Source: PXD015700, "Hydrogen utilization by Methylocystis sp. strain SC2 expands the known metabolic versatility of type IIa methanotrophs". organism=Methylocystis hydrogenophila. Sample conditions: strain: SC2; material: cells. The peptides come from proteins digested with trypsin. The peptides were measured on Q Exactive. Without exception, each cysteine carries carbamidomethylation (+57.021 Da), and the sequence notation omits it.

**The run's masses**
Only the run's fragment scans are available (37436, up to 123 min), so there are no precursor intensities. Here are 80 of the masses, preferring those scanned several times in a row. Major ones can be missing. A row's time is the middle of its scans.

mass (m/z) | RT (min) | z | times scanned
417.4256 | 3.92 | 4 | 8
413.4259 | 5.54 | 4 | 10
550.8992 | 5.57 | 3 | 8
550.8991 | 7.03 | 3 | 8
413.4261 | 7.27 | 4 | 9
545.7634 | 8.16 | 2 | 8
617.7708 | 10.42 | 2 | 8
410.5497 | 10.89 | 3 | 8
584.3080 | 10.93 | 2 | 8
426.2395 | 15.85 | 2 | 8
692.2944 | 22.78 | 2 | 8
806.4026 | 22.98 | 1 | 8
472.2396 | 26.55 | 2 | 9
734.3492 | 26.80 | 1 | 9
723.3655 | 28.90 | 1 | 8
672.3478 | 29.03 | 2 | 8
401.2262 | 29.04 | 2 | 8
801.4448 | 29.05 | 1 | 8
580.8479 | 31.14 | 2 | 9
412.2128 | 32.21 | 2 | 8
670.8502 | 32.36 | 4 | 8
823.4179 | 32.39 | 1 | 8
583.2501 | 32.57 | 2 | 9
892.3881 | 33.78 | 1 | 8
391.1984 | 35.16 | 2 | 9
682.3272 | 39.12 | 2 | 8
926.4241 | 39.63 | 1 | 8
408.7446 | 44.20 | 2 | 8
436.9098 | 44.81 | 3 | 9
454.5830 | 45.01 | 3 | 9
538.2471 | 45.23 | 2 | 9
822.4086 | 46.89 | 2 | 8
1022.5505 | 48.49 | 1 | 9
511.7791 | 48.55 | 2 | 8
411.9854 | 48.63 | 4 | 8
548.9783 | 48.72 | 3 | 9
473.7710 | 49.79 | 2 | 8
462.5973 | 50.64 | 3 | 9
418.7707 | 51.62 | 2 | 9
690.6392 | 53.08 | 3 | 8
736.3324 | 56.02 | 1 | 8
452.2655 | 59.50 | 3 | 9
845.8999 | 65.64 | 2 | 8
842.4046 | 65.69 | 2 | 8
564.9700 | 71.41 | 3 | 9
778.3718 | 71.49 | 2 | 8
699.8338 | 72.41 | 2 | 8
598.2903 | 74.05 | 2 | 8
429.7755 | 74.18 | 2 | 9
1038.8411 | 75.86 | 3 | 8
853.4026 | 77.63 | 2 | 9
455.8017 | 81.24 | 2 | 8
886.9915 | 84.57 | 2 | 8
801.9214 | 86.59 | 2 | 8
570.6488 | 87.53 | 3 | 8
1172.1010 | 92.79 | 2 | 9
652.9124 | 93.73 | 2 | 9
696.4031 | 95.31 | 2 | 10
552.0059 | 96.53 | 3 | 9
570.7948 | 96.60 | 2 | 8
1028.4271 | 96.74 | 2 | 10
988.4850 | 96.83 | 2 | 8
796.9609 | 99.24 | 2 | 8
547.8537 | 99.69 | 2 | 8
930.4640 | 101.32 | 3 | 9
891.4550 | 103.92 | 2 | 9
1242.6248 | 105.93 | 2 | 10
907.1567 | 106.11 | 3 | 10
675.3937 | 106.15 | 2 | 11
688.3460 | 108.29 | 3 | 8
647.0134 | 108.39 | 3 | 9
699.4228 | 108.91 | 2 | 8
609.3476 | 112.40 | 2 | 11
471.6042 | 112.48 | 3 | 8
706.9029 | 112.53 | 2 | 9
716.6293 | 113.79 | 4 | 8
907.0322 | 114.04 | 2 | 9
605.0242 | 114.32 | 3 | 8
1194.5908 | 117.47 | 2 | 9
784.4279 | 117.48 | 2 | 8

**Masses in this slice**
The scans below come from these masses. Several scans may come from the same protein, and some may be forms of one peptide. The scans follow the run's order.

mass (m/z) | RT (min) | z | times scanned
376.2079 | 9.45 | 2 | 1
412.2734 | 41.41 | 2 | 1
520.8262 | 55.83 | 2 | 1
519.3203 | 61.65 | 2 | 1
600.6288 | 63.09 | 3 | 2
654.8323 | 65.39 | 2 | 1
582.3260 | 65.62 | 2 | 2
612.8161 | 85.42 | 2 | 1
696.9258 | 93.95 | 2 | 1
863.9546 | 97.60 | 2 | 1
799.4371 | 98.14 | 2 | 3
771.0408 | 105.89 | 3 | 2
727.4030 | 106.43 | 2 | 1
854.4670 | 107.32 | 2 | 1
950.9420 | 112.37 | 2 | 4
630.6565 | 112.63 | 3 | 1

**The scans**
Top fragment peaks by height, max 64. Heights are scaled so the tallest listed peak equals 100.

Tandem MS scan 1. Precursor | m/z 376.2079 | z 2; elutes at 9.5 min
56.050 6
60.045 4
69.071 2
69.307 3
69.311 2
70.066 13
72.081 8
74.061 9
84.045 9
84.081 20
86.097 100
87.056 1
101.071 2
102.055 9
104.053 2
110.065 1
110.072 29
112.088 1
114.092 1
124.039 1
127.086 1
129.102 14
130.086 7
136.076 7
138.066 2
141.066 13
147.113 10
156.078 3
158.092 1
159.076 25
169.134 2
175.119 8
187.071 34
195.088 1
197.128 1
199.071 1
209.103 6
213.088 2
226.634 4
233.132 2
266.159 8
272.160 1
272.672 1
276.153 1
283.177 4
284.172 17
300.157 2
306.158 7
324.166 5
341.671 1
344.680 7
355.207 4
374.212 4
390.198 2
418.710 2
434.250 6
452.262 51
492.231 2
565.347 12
Assignments: 147.113: y1 +K, 284.172: y2 +H, 355.207: y3 +A, 452.262: y4 +P, 226.634: y4^2, 565.347: y5 +I, 283.177: y5^2, 187.071: b2 +GE, 300.157: b3 +I, 129.102: y1-18, 130.086: y1-17, 266.159: y2-18, 434.250: y4-18, 159.076: a2, 272.160: a3, 209.103: int(AH), 306.158: int(PAH), 70.066: imm(P), 84.045: imm(E-18), 84.081: imm(K-17), 86.097: imm(L/I), 102.055: imm(E), 110.072: imm(H)
Match: GEIPAHK (prob. 0.98)

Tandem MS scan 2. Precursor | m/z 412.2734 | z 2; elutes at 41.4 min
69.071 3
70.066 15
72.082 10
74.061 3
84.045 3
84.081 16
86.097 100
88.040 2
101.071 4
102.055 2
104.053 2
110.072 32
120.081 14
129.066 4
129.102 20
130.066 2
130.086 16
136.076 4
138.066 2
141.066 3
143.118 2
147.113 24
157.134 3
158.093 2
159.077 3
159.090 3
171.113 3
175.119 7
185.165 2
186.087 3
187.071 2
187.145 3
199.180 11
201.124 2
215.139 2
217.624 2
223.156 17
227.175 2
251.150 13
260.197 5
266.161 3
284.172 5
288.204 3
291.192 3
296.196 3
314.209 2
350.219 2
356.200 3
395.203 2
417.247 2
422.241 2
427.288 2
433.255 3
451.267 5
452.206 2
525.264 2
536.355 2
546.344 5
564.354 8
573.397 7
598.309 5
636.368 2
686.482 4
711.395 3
Assignments: 147.113: y1 +K, 260.197: y2 +L, 573.397: y5 +VTL, 686.482: y6 +I, 251.150: b2 +HI, 350.219: b3 +V, 451.267: b4 +T, 564.354: b5 +L, 129.102: y1-18, 130.086: y1-17, 433.255: b4-18, 546.344: b5-18, 223.156: a2, 536.355: a5, 187.145: int(TL-28), 199.180: int(LL-28), 201.124: int(VT), 215.139: int(TL), 227.175: int(LL), 296.196: int(IVT-18), 314.209: int(IVT), 72.082: imm(V), 74.061: imm(T), 84.081: imm(K-17), 86.097: imm(L/I), 110.072: imm(H)
Match: HIVTLLK (prob. 0.99)

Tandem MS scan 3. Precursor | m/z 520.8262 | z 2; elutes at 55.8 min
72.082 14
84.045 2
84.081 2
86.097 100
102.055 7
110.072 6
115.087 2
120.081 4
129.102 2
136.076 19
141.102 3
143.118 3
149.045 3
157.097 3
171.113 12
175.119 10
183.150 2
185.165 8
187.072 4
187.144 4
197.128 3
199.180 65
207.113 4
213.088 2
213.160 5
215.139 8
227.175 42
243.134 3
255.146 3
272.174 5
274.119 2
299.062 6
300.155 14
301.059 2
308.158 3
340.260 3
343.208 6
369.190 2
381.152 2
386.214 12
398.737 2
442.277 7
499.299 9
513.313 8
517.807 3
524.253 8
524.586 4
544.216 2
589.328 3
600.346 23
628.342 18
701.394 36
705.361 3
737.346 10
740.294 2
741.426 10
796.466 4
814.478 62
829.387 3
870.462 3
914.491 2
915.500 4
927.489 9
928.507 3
Assignments: 175.119: y1 +R, 272.174: y2 +P, 343.208: y3 +A, 442.277: y4 +V, 513.313: y5 +A, 600.346: y6 +S, 701.394: y7 +T, 814.478: y8 +L, 227.175: b2 +II, 340.260: b3 +L, 255.146: y2-17, 796.466: y8-18, 398.737: y8-18^2, 199.180: a2, 143.118: int(AV-28), 171.113: int(AV), 187.144: int(LT-28), 197.128: int(LT-18), 215.139: int(LT), 72.082: imm(V), 86.097: imm(L/I)
Match: IILTSAVAPR (prob. 0.99)

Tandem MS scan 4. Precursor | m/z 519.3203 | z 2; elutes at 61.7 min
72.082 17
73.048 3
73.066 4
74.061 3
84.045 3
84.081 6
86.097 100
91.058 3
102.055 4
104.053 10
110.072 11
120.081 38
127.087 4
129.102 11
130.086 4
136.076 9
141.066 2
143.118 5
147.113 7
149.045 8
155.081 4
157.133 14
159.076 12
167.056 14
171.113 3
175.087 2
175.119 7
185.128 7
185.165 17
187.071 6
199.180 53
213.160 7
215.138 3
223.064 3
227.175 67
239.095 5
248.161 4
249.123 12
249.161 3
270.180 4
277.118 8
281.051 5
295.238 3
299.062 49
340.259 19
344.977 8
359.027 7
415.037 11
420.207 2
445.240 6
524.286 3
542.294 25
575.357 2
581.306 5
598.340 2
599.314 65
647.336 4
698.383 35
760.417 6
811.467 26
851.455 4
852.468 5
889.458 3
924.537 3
Assignments: 147.113: y1 +K, 445.240: y5, 542.294: y6 +P, 599.314: y7 +G, 698.383: y8 +V, 811.467: y9 +L, 227.175: b2 +LL, 340.259: b3 +L, 129.102: y1-18, 130.086: y1-17, 524.286: y6-18, 581.306: y7-18, 199.180: a2, 127.087: int(GP-28), 155.081: int(GP), 185.165: int(LV-28), 213.160: int(LV), 270.180: int(LVG), 72.082: imm(V), 84.081: imm(K-17), 86.097: imm(L/I)
Match: LLLVGPPGSGK (prob. 0.99)

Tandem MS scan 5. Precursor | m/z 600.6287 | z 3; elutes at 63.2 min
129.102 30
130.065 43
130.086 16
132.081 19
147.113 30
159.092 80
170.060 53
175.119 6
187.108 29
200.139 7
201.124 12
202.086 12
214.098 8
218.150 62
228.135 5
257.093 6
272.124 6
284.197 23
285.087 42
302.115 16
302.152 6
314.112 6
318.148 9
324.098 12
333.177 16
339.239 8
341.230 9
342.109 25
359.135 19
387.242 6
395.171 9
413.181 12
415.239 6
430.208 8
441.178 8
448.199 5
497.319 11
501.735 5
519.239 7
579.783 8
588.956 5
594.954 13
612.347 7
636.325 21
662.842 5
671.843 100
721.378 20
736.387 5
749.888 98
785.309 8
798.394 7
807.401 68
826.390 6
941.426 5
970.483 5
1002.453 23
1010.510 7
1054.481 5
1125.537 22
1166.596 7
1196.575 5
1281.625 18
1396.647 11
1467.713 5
Assignments: 147.113: y1 +K, 218.150: y2 +A, 333.177: y3 +D, 448.199: y4 +D, 519.239: y5 +A, 1002.453: y10, 501.735: y10^2, 579.783: y11^2 +R, 636.325: y12^2 +L, 671.843: y13^2 +A, 721.378: y14^2 +V, 749.888: y15^2 +G, 807.401: y16^2 +D, 302.115: b2 +WD, 359.135: b3 +G, 1467.713: b14, 129.102: y1-18, 130.086: y1-17, 200.139: y2-18, 201.124: y2-17, 662.842: y13-18^2, 798.394: y16-18^2, 594.954: parent-17^3, 228.135: int(GVA), 272.124: int(DGV), 284.197: int(VAL), 341.230: int(ALR), 159.092: imm(W)
Match: WDGVALRPPGTMADDAK (prob. 0.99)

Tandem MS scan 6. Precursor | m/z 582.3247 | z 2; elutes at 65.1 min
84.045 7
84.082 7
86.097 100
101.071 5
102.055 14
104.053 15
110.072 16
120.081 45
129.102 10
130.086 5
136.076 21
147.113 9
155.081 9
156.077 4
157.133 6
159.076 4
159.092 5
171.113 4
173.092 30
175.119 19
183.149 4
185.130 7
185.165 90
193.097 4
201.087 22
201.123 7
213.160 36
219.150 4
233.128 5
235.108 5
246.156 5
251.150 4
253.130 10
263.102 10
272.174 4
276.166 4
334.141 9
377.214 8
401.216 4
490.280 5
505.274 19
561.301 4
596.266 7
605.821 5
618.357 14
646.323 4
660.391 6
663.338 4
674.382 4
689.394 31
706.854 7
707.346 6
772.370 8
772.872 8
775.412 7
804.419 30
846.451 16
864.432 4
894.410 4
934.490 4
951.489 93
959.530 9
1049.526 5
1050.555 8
Assignments: 175.119: y1 +R, 276.166: y2 +T, 377.214: y3 +T, 505.274: y4 +Q, 618.357: y5 +I, 689.394: y6 +A, 804.419: y7 +D, 951.489: y8 +F, 1050.555: y9 +V, 213.160: b2 +LV, 185.165: a2, 157.133: int(AI-28), 185.130: int(AI), 235.108: int(FD-28), 263.102: int(FD), 334.141: int(FDA), 84.045: imm(Q-17), 86.097: imm(L/I), 101.071: imm(Q), 120.081: imm(F)
Match: LVFDAIQTTR (prob. 0.99)

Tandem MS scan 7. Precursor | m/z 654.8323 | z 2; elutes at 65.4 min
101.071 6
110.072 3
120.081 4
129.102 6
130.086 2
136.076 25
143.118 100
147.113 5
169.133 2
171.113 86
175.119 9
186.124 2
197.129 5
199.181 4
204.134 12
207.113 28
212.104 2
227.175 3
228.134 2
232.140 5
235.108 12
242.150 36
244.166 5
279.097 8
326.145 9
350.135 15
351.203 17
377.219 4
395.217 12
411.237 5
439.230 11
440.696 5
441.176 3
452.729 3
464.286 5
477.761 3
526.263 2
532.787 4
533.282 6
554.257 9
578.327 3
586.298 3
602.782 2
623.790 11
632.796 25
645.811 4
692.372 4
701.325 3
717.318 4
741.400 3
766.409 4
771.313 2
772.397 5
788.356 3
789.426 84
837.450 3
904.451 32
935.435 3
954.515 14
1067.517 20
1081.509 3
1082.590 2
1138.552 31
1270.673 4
Assignments: 147.113: y1 +K, 204.134: y2 +G, 351.203: y3 +F, 464.286: y4 +I, 578.327: y5 +N, 692.372: y6 +N, 789.426: y7 +P, 395.217: y7^2, 904.451: y8 +D, 452.729: y8^2, 1067.517: y9 +Y, 1138.552: y10 +A, 171.113: b2 +AV, 242.150: b3 +A, 129.102: y1-18, 130.086: y1-17, 186.124: y2-18, 772.397: y7-17, 143.118: a2, 207.113: int(AY-28), 212.104: int(PN), 235.108: int(AY), 279.097: int(YD), 326.145: int(PNN), 350.135: int(AYD), 439.230: int(PNNI), 586.298: int(PNNIF), 120.081: imm(F), 136.076: imm(Y)
Match: AVAYDPNNIFGK (prob. 0.99)
Further peaks fit a co-eluting peptide: GGLDEAISVYER (2+, m/z 654.82): 175.119: y1, 228.134: b3, 766.409: y6, 837.450: y7, 1081.509: y9

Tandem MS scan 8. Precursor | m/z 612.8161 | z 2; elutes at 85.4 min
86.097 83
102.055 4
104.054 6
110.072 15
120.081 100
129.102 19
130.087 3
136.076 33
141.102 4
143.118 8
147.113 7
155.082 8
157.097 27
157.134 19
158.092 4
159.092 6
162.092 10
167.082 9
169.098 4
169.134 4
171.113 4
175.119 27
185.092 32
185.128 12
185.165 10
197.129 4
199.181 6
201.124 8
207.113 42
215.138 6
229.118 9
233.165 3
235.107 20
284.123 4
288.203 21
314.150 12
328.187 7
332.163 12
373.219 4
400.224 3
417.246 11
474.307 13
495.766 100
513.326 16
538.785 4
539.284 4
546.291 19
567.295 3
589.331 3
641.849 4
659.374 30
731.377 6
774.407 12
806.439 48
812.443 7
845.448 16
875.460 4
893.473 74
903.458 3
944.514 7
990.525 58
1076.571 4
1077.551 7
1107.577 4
Assignments: none made
Match: no peptide assigned

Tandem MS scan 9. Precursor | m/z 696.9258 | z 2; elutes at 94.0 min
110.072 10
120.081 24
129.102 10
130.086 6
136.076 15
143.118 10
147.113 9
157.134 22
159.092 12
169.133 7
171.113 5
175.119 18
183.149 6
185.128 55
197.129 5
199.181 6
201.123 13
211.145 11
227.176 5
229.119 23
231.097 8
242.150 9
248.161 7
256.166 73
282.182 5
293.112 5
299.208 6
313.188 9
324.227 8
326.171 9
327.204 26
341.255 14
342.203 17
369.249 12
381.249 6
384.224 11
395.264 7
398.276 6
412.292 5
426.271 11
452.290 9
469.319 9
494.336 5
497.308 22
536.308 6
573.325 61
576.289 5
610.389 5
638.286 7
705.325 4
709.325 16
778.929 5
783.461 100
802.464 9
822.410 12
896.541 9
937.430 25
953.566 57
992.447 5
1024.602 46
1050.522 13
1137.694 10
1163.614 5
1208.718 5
Assignments: 147.113: y1 +K, 248.161: y2 +T, 573.325: y5 +PVE, 783.461: y7 +PL, 896.541: y8 +L, 953.566: y9 +G, 1024.602: y10 +A, 1137.694: y11 +L, 1208.718: y12 +A, 185.128: b2 +LA, 256.166: b3 +A, 369.249: b4 +L, 497.308: b6 +AG, 610.389: b7 +L, 129.102: y1-18, 130.086: y1-17, 157.134: a2, 341.255: a4, 143.118: int(GL-28), 169.133: int(PV-28), 171.113: int(GL), 183.149: int(LP-28), 197.129: int(PV), 201.123: int(VE-28), 211.145: int(LP), 229.119: int(VE), 231.097: int(ET), 242.150: int(LAG), 313.188: int(ALAG), 324.227: int(LPL), 326.171: int(PVE), 327.204: int(AALA), 381.249: int(GLPL), 536.308: int(PLPVE)
Match: LAALAGLPLPVETK (prob. 0.99)

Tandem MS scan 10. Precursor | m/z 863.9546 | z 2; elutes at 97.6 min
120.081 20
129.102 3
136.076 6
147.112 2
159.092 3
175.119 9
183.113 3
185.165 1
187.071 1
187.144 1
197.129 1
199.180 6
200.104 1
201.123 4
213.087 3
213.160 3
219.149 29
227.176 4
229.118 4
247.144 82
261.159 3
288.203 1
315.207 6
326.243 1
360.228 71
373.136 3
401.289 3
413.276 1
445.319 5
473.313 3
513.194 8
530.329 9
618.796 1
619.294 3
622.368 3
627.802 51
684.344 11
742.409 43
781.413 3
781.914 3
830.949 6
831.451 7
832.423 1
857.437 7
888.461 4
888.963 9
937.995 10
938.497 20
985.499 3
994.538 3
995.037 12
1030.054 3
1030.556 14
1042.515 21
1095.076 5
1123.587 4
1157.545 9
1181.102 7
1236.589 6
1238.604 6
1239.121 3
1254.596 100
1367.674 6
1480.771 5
Assignments: 175.119: y1 +R, 288.203: y2 +L, 401.289: y3 +L, 530.329: y4 +E, 857.437: y7 +DPD, 1042.515: y9 +GQ, 1157.545: y10 +D, 1254.596: y11 +P, 627.802: y11^2, 1367.674: y12 +L, 684.344: y12^2, 1480.771: y13 +L, 247.144: b2 +FV, 360.228: b3 +L, 473.313: b4 +L, 742.409: b7 +PDG, 985.499: b9 +QD, 1236.589: y11-18, 618.796: y11-18^2, 619.294: y11-17^2, 781.413: y14-18^2, 781.914: y14-17^2, 219.149: a2, 445.319: a4, 185.165: int(VL-28), 199.180: int(LL-28), 213.087: int(PD), 213.160: int(VL), 227.176: int(LL), 326.243: int(VLL), 513.194: int(PDGQD), 120.081: imm(F)
Match: FVLLPDGQDPDELLR (prob. 0.99)

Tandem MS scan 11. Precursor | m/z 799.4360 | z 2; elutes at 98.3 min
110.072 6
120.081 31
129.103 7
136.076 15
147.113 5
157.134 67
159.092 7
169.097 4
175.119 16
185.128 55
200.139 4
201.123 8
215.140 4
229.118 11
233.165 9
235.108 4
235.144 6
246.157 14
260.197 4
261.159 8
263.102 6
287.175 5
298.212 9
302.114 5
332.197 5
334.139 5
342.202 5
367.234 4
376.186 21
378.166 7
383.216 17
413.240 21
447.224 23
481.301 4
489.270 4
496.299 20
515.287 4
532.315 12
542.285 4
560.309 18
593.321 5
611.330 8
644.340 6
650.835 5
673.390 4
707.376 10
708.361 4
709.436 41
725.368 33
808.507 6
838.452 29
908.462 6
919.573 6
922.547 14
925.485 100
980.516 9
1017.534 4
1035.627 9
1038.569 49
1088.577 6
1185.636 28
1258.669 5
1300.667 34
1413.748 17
Assignments: none made
Match: none found

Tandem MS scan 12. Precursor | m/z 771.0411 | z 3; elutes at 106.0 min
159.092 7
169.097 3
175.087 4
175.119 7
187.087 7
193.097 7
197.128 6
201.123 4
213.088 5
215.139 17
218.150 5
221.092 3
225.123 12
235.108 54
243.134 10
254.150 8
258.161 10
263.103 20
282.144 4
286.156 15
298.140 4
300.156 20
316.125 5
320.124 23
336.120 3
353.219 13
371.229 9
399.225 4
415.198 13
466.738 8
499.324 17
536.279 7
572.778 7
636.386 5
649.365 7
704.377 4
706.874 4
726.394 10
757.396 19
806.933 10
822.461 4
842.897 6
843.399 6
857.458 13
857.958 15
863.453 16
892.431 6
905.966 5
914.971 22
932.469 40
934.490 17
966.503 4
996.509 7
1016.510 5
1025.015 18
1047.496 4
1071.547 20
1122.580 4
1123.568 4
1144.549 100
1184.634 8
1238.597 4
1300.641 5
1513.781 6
Assignments: none made
Match: none found

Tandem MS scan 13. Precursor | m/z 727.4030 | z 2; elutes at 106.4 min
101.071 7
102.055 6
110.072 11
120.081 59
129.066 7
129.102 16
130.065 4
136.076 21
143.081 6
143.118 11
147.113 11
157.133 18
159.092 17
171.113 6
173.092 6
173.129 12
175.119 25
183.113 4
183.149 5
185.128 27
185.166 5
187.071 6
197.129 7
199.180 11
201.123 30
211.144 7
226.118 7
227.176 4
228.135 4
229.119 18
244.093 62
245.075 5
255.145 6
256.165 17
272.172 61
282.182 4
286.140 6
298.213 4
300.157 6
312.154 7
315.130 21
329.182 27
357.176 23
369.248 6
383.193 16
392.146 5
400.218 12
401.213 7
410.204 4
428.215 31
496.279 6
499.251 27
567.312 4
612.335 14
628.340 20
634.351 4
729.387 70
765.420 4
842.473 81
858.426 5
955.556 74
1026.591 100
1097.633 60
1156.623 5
Assignments: 175.119: y1 +R, 272.172: y2 +P, 401.213: y3 +E, 628.340: y5 +NL, 729.387: y6 +T, 842.473: y7 +L, 955.556: y8 +L, 1026.591: y9 +A, 1097.633: y10 +A, 129.066: b2 +AG, 244.093: b3 +D, 357.176: b4 +L, 428.215: b5 +A, 499.251: b6 +A, 612.335: b7 +L, 255.145: y2-17, 410.204: b5-18, 101.071: a2, 329.182: a4, 400.218: a5, 143.081: int(AA), 157.133: int(LA-28), 185.128: int(LA), 199.180: int(LL-28), 201.123: int(DL-28), 227.176: int(LL), 228.135: int(NL), 229.119: int(DL), 256.165: int(LAA), 286.140: int(GDL), 298.213: int(ALL), 300.157: int(DLA), 369.248: int(LAAL), 102.055: imm(E)
Match: AGDLAALLTNLEPR (prob. 0.99)

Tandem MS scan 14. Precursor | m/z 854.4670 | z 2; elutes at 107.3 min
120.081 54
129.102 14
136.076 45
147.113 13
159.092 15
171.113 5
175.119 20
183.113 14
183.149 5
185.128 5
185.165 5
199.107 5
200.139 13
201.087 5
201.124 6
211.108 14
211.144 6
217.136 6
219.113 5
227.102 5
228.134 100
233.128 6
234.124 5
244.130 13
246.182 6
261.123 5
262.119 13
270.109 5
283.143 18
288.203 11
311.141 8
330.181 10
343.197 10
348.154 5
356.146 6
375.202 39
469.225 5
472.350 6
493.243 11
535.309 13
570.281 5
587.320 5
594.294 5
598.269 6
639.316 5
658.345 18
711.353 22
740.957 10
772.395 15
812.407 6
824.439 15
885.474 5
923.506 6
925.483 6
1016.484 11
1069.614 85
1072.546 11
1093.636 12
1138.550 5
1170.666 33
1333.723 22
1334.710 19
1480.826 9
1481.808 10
Assignments: 147.113: y1 +K, 246.182: y2 +V, 472.350: y4 +LI, 1069.614: y9, 535.309: y9^2, 1170.666: y10 +T, 1333.723: y11 +Y, 228.134: b2 +LN, 375.202: b3 +F, 639.316: b5 +YT, 129.102: y1-18, 211.108: b2-17, 200.139: a2, 171.113: int(TP-28), 199.107: int(TP), 227.102: int(PE), 234.124: int(NF-28), 262.119: int(NF), 283.143: int(FY-28), 311.141: int(FY), 356.146: int(PEE), 598.269: int(PEELE), 711.353: int(PEELEL), 120.081: imm(F), 136.076: imm(Y)
Match: LNFYTPEELELIVK (prob. 0.99)

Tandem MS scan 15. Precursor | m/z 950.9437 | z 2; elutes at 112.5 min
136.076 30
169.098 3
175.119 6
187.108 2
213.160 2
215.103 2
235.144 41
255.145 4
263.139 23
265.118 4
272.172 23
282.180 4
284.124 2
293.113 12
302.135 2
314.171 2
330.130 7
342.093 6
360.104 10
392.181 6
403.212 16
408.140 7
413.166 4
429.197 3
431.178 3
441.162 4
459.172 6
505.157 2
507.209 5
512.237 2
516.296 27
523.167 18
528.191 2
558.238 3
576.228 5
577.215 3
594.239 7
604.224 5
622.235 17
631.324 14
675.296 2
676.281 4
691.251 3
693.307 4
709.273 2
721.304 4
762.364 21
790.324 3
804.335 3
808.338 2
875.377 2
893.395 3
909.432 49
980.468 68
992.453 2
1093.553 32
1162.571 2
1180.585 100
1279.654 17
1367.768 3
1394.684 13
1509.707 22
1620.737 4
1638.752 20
Assignments: 175.119: y1 +R, 272.172: y2 +P, 403.212: y3 +M, 516.296: y4 +I, 631.324: y5 +D, 762.364: y6 +M, 909.432: y7 +F, 980.468: y8 +A, 1093.553: y9 +L, 1180.585: y10 +S, 1279.654: y11 +V, 1394.684: y12 +D, 1509.707: y13 +D, 1638.752: y14 +E, 263.139: b2 +VY, 392.181: b3 +E, 507.209: b4 +D, 622.235: b5 +D, 721.304: b6 +V, 808.338: b7 +S, 992.453: b9 +LA, 255.145: y2-17, 1162.571: y10-18, 1620.737: y14-18, 604.224: b5-18, 790.324: b7-18, 235.144: a2, 594.239: a5, 693.307: a6, 169.098: int(VS-18), 187.108: int(VS), 215.103: int(DV), 265.118: int(YE-28), 284.124: int(DVS-18), 293.113: int(YE), 302.135: int(DVS), 330.130: int(DDV), 342.093: int(EDD-18), 360.104: int(EDD), 408.140: int(YED), 459.172: int(EDDV), 523.167: int(YEDD), 136.076: imm(Y)
Match: VYEDDVSLAFMDIMPR (prob. 0.99)

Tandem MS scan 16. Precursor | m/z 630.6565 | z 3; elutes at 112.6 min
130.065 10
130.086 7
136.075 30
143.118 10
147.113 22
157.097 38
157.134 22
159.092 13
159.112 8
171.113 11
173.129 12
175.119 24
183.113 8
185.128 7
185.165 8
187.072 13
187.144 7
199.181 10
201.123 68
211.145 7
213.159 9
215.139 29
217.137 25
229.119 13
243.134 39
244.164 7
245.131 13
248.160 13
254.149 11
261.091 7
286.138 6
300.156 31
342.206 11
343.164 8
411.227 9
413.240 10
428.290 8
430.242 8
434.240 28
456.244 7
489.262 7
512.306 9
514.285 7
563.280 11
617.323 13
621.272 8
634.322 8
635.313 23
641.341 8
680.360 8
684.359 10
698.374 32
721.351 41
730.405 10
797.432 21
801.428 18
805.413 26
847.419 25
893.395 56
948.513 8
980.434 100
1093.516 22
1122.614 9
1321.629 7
Assignments: 147.113: y1 +K, 248.160: y2 +T, 434.240: y3 +W, 563.280: y4 +E, 634.322: y5 +A, 721.351: y6 +S, 893.395: y8 +GD, 980.434: y9 +S, 1093.516: y10 +L, 1321.629: y12 +EV, 157.097: b2 +GV, 286.138: b3 +E, 343.164: b4 +G, 456.244: b5 +I, 698.374: b7 +IE, 797.432: b8 +V, 130.086: y1-17, 680.360: b7-18, 143.118: int(GI-28), 171.113: int(GI), 173.129: int(LS-28), 183.113: int(LS-18), 185.165: int(VL-28), 187.072: int(EG), 201.123: int(LS), 213.159: int(VL), 215.139: int(IE-28), 229.119: int(VE), 243.134: int(IE), 300.156: int(EGI), 413.240: int(EGII), 159.092: imm(W)
Match: GVEGIIEVLSGDSAEWTK (prob. 0.99)

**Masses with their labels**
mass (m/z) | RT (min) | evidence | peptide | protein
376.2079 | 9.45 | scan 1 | GEIPAHK | HIT family protein (A0A3G8M2D1)
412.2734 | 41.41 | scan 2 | HIVTLLK | ATP-binding protein (A0A3G8MAR5)
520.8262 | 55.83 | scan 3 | IILTSAVAPR | TPM domain-containing protein (A0ABX6ENE2)
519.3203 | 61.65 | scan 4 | LLLVGPPGSGK | ATP-binding protein (A0A3G8MAR5)
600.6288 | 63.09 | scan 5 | WDGVALRPPGTMADDAK | HIT family protein (A0A3G8M2D1)
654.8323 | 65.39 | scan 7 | AVAYDPNNIFGK | HIT family protein (A0A3G8M2D1)
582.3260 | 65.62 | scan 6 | LVFDAIQTTR | ATP-binding protein (A0A3G8MAR5)
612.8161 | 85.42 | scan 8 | unlabelled | -
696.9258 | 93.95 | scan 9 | LAALAGLPLPVETK | dnaG
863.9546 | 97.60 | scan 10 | FVLLPDGQDPDELLR | dnaG
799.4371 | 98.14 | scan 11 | unlabelled | -
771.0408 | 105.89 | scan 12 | unlabelled | -
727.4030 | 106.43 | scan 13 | AGDLAALLTNLEPR | ruvB
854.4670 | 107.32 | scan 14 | LNFYTPEELELIVK | ruvB
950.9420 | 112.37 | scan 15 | VYEDDVSLAFMDIMPR | HIT family protein (A0A3G8M2D1)
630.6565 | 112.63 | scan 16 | GVEGIIEVLSGDSAEWTK | TPM domain-containing protein (A0ABX6ENE2)

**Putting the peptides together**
- Scans 1, 5, 7 and 15: 4 peptides of HIT family protein (EHO51_03445, A0A3G8M2D1, Methylocystis rosea). These scans cover residues 2-13, 17-39 and 111-127 of its 144 residues.
- Scans 2, 4 and 6: 3 peptides of ATP-binding protein (EHO51_19395, A0A3G8MAR5, Methylocystis rosea). These scans cover residues 6-12, 125-135 and 172-181 of its 328 residues.
- Scans 3 and 16: 2 peptides of TPM domain-containing protein (F7D13_13380, A0ABX6ENE2, Methylocystis rosea). These scans cover residues 127-136 and 149-166 of its 262 residues.
- Scans 9 and 10: 2 peptides of DNA primase (dnaG, A0A3G8M0K9, Methylocystis rosea). These scans cover residues 87-100 and 335-349 of its 634 residues.
- Scans 13 and 14: 2 peptides of Holliday junction branch migration complex subunit RuvB (ruvB, A0A3G8M5F7, Methylocystis rosea). These scans cover residues 97-110 and 184-197 of its 351 residues.